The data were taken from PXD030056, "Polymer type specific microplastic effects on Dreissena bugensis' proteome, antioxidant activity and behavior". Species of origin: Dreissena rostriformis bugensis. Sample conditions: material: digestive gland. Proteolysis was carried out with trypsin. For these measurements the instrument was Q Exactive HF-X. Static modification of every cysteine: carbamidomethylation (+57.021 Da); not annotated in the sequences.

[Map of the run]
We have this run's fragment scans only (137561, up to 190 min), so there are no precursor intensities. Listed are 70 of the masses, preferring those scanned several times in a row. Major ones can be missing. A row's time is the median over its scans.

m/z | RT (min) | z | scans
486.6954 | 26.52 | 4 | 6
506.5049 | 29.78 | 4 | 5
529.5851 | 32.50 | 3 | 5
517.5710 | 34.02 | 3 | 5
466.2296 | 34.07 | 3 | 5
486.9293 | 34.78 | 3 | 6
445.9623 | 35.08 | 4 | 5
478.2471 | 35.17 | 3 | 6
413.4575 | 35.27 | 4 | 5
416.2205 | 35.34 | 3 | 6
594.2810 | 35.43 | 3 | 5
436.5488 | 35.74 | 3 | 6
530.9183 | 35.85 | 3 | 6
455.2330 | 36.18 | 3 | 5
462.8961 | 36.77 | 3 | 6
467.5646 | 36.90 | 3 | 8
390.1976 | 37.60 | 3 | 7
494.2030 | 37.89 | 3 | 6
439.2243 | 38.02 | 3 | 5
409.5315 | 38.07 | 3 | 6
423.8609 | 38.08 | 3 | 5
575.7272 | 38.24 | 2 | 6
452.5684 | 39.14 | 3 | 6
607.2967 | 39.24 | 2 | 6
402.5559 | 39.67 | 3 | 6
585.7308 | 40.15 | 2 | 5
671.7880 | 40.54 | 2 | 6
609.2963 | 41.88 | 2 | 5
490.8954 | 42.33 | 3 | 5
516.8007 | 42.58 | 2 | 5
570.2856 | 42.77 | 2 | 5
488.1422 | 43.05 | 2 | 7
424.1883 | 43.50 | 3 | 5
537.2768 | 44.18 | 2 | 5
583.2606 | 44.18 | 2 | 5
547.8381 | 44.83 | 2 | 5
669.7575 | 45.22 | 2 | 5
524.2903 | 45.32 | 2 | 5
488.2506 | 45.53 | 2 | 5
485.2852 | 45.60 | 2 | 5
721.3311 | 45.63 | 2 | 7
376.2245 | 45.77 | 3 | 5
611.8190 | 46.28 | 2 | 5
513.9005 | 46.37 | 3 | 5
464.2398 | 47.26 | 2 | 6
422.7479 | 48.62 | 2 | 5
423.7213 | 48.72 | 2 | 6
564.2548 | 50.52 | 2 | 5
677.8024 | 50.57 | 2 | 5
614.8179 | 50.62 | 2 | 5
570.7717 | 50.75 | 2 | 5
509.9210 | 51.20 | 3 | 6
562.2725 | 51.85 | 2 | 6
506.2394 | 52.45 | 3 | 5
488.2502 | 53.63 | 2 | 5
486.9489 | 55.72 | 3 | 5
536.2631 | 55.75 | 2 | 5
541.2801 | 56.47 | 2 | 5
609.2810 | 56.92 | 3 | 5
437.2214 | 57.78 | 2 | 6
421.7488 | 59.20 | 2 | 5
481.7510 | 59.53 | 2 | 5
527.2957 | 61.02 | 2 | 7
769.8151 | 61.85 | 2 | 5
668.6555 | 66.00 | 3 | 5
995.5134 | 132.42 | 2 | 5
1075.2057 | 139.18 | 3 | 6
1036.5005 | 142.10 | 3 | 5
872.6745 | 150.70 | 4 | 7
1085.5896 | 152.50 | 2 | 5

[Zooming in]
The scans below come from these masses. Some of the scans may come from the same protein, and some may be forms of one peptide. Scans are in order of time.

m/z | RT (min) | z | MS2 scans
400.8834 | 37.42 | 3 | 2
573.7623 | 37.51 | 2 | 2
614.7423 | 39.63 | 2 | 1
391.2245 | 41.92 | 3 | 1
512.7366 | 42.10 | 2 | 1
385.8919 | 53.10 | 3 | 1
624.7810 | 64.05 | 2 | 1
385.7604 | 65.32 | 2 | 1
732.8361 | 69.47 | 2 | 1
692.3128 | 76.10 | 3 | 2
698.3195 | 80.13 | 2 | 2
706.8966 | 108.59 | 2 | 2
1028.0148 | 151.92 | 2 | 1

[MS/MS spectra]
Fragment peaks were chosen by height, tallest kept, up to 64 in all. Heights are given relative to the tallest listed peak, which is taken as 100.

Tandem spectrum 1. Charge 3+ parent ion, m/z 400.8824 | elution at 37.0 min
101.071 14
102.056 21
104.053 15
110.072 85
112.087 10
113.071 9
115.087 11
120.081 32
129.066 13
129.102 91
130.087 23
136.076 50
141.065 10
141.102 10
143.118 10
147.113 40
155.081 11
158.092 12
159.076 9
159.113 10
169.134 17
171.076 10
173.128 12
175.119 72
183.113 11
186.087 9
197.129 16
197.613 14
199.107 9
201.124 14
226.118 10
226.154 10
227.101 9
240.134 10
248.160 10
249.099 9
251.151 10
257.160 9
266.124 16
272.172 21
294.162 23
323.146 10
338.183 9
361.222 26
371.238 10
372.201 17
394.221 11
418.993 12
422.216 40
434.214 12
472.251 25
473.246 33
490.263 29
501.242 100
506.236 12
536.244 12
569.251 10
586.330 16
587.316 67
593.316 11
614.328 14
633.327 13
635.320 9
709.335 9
Marked peaks:
  175.119 y1
  361.222 y3
  490.263 y4
  587.316 y5
  294.162 y5++
  158.092 b3++
  372.201 b4
  501.242 b5
  614.328 b6
  257.160 y2-NH3
  472.251 y4-H2O
  473.246 a5
  586.330 a6
  102.056 imm E
  112.087 imm R-NH3
Leading candidate: RASGELPESVR
Match probability: 0.99

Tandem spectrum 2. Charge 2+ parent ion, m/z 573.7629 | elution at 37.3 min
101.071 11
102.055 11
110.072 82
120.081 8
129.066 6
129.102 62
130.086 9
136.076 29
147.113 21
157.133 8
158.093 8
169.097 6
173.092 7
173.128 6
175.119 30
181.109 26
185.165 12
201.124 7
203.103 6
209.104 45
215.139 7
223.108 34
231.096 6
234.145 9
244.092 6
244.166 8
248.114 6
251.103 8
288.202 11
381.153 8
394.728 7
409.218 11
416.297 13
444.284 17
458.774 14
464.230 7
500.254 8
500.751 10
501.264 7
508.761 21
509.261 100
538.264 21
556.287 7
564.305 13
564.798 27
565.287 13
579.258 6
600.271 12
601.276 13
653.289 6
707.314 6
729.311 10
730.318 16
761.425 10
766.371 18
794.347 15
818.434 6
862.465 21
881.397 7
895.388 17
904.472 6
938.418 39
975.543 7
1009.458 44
Marked peaks:
  175.119 y1
  409.218 y3
  538.264 y4
  653.289 y5
  766.371 y6
  881.397 y7
  938.418 y8
  1009.458 y9
  209.104 b2
  381.153 b4
  158.093 y1-NH3
  248.114 b3-H2O
  181.109 a2
  244.092 internal AGD
  102.055 imm E
  110.072 imm H
  136.076 imm Y
Leading candidate: HAGDIDEAYR
Match probability: 0.99

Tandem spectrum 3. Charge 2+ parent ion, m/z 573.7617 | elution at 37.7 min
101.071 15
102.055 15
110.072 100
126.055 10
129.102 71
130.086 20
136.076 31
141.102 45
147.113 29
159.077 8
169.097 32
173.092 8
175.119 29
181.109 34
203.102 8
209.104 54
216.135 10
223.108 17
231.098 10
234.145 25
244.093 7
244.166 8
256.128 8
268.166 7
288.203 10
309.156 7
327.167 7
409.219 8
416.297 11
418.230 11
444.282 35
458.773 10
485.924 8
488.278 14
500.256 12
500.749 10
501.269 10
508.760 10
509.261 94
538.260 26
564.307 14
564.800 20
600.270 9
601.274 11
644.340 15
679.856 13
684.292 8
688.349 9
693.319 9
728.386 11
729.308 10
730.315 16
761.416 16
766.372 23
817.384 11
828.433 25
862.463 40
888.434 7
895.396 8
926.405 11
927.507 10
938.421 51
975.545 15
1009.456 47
Same precursor as scan 2 and at about the same time. Shared peaks include scan 2's b2, y1, y3, y4, y6, y8 and y9.
Marked peaks:
  175.119 y1
  409.219 y3
  538.260 y4
  766.372 y6
  938.421 y8
  1009.456 y9
  209.104 b2
  181.109 a2
  244.093 internal AGD
  102.055 imm E
  110.072 imm H
  136.076 imm Y
Leading candidate: HAGDIDEAYR
Match probability: 0.99

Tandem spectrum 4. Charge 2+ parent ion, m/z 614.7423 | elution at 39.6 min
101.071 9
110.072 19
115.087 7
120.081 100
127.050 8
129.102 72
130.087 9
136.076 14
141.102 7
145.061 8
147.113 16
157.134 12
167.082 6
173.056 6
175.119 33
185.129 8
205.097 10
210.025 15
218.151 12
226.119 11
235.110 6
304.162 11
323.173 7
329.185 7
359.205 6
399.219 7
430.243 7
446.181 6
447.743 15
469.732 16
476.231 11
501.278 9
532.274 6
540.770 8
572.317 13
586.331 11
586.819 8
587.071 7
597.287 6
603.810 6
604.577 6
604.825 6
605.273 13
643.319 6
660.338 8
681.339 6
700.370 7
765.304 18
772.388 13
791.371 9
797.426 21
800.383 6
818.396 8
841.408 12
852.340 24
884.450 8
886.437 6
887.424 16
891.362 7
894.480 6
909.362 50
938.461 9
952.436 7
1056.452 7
Marked peaks:
  147.113 y1
  218.151 y2
  476.231 y4
  605.273 y5
  765.304 y6
  852.340 y7
  909.362 y8
  173.056 b2
  129.102 y1-H2O
  130.087 y1-NH3
  329.185 y3-H2O
  891.362 y8-H2O
  446.181 y8-H2O++
  145.061 a2
  120.081 imm F
Leading candidate: GDFGSCEEEAK
Match probability: 0.99

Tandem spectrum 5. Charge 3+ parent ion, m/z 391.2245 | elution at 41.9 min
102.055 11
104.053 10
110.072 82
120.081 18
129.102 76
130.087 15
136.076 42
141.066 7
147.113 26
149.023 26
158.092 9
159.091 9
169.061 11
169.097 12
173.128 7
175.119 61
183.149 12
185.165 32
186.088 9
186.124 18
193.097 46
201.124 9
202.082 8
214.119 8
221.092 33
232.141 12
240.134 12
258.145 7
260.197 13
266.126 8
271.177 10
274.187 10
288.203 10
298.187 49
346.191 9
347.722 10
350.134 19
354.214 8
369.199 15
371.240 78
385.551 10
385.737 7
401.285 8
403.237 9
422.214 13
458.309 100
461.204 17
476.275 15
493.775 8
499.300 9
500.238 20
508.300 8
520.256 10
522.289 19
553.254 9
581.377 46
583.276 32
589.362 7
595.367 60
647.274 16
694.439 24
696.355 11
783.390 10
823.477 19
Marked peaks:
  175.119 y1
  288.203 y2
  401.285 y3
  458.309 y4
  595.367 y5
  298.187 y5++
  694.439 y6
  347.722 y6++
  823.477 y7
  493.775 y8++
  522.289 y9++
  186.124 b2
  158.092 y1-NH3
  271.177 y2-NH3
  403.237 y7-H2O++
  169.097 b2-NH3
  461.204 b4-NH3
  385.551 p-NH3+++
  193.097 internal GY-CO
  221.092 internal GY
  350.134 internal GYE
  102.055 imm E
  110.072 imm H
  136.076 imm Y
Leading candidate: KGYEVHGIIR
Match probability: 0.99

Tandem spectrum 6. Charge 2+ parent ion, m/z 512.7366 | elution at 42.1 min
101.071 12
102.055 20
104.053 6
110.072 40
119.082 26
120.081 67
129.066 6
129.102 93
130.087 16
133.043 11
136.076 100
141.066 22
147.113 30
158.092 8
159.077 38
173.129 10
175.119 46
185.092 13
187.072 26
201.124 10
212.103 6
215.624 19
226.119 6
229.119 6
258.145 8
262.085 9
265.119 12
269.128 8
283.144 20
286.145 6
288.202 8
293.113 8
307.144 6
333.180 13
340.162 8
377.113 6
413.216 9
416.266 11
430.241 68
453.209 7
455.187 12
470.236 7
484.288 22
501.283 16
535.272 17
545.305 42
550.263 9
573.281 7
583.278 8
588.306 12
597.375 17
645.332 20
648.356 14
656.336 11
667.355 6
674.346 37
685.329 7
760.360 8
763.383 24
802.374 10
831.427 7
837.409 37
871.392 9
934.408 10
Marked peaks:
  147.113 y1
  535.272 y5
  648.356 y6
  763.383 y7
  262.085 b2
  377.113 b3
  129.102 y1-H2O
  130.087 y1-NH3
  453.209 y8-H2O++
  133.043 imm C(cam)
Leading candidate: TCDLSDSVK
Match probability: 0.90

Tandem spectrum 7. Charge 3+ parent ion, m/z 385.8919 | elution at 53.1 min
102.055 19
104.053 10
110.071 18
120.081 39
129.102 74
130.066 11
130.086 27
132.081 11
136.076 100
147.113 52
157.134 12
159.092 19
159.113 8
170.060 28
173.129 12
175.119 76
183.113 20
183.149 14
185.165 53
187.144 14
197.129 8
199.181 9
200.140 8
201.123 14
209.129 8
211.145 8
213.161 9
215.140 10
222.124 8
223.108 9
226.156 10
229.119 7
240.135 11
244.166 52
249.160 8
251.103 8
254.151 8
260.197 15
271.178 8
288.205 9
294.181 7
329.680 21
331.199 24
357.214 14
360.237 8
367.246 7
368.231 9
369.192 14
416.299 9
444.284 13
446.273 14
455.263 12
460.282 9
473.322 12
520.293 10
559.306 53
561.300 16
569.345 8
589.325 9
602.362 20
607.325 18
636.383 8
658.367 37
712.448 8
Marked peaks:
  147.113 y1
  260.197 y2
  460.282 y4
  589.325 y5
  357.214 b3
  129.102 y1-H2O
  130.086 y1-NH3
  520.293 y9-NH3++
  211.145 b2-NH3
  102.055 imm E
Leading candidate: VKEPLEEAIK
Match probability: 0.85

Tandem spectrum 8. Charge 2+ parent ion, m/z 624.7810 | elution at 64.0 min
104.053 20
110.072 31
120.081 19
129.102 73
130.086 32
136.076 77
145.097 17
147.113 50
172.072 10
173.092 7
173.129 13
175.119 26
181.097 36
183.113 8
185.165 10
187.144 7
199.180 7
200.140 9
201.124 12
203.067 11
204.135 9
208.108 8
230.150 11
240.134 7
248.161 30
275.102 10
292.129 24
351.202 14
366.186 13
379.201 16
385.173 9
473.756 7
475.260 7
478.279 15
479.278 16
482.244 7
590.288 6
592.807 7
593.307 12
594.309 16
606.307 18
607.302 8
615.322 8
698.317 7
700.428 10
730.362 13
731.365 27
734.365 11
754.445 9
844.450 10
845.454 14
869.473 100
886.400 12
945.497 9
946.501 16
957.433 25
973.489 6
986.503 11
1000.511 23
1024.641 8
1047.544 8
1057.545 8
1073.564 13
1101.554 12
Marked peaks:
  147.113 y1
  204.135 y2
  351.202 y3
  482.244 y4
  698.317 y6
  886.400 y8
  957.433 y9
  292.129 b2
  129.102 y1-H2O
  130.086 y1-NH3
  275.102 b2-NH3
  104.053 imm M
  120.081 imm F
  136.076 imm Y
Leading candidate: YQASTSEMFGK
Match probability: 0.99

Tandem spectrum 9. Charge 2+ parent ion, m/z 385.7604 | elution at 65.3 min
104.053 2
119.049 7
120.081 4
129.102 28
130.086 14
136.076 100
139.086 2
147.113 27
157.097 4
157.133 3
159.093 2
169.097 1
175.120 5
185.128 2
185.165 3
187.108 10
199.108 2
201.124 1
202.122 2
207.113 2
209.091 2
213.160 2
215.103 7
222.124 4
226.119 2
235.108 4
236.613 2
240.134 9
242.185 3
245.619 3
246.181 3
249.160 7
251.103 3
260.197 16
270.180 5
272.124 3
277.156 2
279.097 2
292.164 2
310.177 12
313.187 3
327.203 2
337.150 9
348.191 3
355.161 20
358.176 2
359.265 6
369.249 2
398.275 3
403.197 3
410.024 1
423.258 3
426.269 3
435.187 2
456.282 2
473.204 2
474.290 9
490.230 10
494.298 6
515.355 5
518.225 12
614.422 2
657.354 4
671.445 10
Marked peaks:
  147.113 y1
  246.181 y2
  359.265 y3
  515.355 y5
  614.422 y6
  671.445 y7
  157.097 b2
  313.187 b4
  130.086 y1-NH3
  139.086 b2-H2O
  129.102 a2
  270.180 internal GVL
  369.249 internal VGVL
Leading candidate: VGVGVLVK
Match probability: 0.99

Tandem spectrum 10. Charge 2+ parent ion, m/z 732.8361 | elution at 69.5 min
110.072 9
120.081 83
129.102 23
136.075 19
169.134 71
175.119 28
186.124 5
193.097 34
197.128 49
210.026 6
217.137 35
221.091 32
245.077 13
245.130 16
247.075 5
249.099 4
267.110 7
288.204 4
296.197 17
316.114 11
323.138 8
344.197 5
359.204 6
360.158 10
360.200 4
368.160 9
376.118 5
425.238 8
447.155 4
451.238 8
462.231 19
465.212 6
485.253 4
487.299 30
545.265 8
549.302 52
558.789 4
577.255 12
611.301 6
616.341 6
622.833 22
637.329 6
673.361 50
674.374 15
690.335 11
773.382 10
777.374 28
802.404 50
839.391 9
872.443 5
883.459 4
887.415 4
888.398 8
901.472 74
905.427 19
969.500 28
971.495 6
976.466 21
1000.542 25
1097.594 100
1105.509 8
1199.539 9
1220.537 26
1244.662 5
Marked peaks:
  175.119 y1
  462.231 y4
  577.255 y5
  690.335 y6
  777.374 y7
  905.427 y8
  976.466 y9
  1105.509 y10
  1220.537 y11
  245.130 b2
  360.158 b3
  888.398 b8
  887.415 y8-H2O
  217.137 a2
  316.114 internal DEA
  376.118 internal MDE
  447.155 internal MDEA
Leading candidate: LMDEAQSLDTADR
Match probability: 0.99
Likely also present: GYFPVVEGEPSRK, 2+, precursor 732.88. Ions: b2 221.091, b3 368.160, b4 465.212, y4 487.299, y5 616.341, y6 673.361, y7 802.404, y8 901.472, y9 1000.542, y10 1097.594, y11 1244.662

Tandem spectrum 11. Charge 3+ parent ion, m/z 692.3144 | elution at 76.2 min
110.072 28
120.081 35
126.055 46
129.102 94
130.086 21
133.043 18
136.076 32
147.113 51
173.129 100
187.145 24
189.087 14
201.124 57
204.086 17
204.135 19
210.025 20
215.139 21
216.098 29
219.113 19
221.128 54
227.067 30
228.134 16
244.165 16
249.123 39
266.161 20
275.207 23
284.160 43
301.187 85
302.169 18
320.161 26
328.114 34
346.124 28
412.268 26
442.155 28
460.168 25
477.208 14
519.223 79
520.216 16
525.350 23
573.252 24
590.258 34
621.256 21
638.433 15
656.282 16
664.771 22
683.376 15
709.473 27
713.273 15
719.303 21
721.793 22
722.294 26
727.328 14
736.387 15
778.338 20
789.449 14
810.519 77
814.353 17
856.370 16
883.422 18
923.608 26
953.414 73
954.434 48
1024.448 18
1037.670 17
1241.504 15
Marked peaks:
  147.113 y1
  519.223 y4
  590.258 y5
  719.303 y6
  856.370 y7
  953.414 y8
  477.208 y8++
  1024.448 y9
  1241.504 y11
  621.256 y11++
  664.771 y12++
  721.793 y13++
  778.338 y14++
  201.124 b2
  302.169 b3
  129.102 y1-H2O
  130.086 y1-NH3
  713.273 y13-NH3++
  284.160 b3-H2O
  173.129 a2
  320.161 internal TFA
  110.072 imm H
  120.081 imm F
  133.043 imm C(cam)
  722.294 y13++ 13C
Leading candidate: SLTFALNSGCAPHEAPCDK
Match probability: 0.99

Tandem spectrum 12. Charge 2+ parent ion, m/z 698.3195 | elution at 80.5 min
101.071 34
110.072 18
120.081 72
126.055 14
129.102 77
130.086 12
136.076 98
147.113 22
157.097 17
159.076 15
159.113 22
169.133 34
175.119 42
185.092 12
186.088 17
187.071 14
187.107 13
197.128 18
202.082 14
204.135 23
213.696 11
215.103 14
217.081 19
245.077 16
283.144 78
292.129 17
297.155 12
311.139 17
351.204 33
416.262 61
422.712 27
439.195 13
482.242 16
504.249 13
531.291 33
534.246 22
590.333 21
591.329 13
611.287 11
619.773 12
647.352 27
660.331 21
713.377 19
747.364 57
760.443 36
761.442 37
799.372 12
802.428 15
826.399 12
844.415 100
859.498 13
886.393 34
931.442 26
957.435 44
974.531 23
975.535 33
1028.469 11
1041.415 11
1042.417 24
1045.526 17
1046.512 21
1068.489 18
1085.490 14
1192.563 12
Compared with scan 8, the neutral mass is about 147.08 Da heavier. The peaks in common include scan 8's y1, y2, y3, y4, y8 and y9.
Marked peaks:
  147.113 y1
  204.135 y2
  351.204 y3
  482.242 y4
  611.287 y5
  799.372 y7
  886.393 y8
  957.435 y9
  1085.490 y10
  311.139 b2
  439.195 b3
  129.102 y1-H2O
  130.086 y1-NH3
  187.107 y2-NH3
  534.246 y10-H2O++
  283.144 a2
  101.071 imm Q
  120.081 imm F
  136.076 imm Y
Leading candidate: FYQASTSEMFGK
Match probability: 0.99

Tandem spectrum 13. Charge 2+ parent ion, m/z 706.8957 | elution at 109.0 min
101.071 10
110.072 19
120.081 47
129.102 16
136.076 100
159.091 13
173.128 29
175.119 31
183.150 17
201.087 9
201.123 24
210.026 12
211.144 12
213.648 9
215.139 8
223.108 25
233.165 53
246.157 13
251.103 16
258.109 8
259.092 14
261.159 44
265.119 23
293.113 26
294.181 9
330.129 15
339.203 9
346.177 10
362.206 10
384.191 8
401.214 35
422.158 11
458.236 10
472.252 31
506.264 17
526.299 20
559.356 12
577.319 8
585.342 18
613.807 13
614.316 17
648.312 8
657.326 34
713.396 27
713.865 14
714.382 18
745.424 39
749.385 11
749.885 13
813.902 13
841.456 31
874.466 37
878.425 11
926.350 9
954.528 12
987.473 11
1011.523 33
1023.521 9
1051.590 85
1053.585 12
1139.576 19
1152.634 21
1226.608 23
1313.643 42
Marked peaks:
  175.119 y1
  401.214 y3
  472.252 y4
  585.342 y5
  713.396 y6
  841.456 y7
  954.528 y8
  1051.590 y9
  526.299 y9++
  1152.634 y10
  261.159 b2
  362.206 b3
  384.191 y3-NH3
  233.165 a2
  339.203 internal PLQ
  101.071 imm Q
  120.081 imm F
Leading candidate: FLTPLQQLAPER
Match probability: 0.99

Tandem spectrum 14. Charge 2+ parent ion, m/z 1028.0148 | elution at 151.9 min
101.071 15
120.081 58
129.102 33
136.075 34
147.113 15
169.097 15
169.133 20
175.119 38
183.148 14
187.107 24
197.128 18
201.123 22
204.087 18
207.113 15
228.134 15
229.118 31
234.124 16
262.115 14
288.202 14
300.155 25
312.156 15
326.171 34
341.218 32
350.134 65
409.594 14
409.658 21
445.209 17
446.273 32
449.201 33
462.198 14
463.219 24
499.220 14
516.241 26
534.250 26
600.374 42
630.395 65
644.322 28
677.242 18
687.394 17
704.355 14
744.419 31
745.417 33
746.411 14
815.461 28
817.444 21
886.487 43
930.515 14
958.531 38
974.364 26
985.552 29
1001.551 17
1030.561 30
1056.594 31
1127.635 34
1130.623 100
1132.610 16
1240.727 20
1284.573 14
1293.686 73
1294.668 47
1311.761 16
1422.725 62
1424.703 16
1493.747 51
Marked peaks:
  175.119 y1
  288.202 y2
  446.273 y4
  630.395 y6
  745.417 y7
  958.531 y9
  1130.623 y11
  1293.686 y12
  1422.725 y13
  1493.747 y14
  187.107 b2
  449.201 b4
  169.097 b2-H2O
  300.155 internal DLA
  350.134 internal SFD
  463.219 internal SFDL
  120.081 imm F
  136.075 imm Y
Leading candidate: VSFDLAEYTANVDALGTLR
Match probability: 0.90

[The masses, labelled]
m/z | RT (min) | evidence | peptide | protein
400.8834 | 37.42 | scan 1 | RASGELPESVR | N-alpha-acetyltransferase 15, NatA auxiliary subunit (A0A9D4IN35)
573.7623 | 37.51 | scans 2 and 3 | HAGDIDEAYR | N-alpha-acetyltransferase 15, NatA auxiliary subunit (A0A9D4IN35)
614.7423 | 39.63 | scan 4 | GDFGSCEEEAK | N-alpha-acetyltransferase 15, NatA auxiliary subunit (A0A9D4IN35)
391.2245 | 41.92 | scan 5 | KGYEVHGIIR | GDP-mannose 4,6 dehydratase (A0A9D3Z1B8)
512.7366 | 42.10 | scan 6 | TCDLSDSVK | GDP-mannose 4,6 dehydratase (A0A9D3Z1B8)
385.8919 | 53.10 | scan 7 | VKEPLEEAIK | N-alpha-acetyltransferase 15, NatA auxiliary subunit (A0A9D4IN35)
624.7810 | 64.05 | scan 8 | YQASTSEMFGK | GDP-mannose 4,6 dehydratase (A0A9D3Z1B8)
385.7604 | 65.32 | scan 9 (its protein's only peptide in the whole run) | VGVGVLVK | Nudix hydrolase domain-containing protein (A0A9D4KCH7) (rests on one peptide)
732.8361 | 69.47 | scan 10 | LMDEAQSLDTADR | N-alpha-acetyltransferase 15, NatA auxiliary subunit (A0A9D4IN35)
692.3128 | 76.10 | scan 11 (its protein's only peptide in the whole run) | SLTFALNSGCAPHEAPCDK | Uncharacterized protein (A0A9D4HJW3) (rests on one peptide)
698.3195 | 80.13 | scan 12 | FYQASTSEMFGK | GDP-mannose 4,6 dehydratase (A0A9D3Z1B8)
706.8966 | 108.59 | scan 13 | FLTPLQQLAPER | N-alpha-acetyltransferase 15, NatA auxiliary subunit (A0A9D4IN35)
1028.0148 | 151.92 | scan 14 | VSFDLAEYTANVDALGTLR | GDP-mannose 4,6 dehydratase (A0A9D3Z1B8)

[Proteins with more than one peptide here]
- Scans 1, 2, 3, 4, 7, 10 and 13: 6 peptides of N-alpha-acetyltransferase 15, NatA auxiliary subunit (DPMN_159697, A0A9D4IN35, Dreissena polymorpha). These scans cover residues 285-307, 514-535, 587-597 and 680-690 of its 724 residues.
- Scans 5, 6, 8, 12 and 14: 5 peptides of GDP-mannose 4,6 dehydratase (DPMN_070451, A0A9D3Z1B8, Dreissena polymorpha). These scans cover residues 28-37, 98-116 and 123-143 of its 251 residues.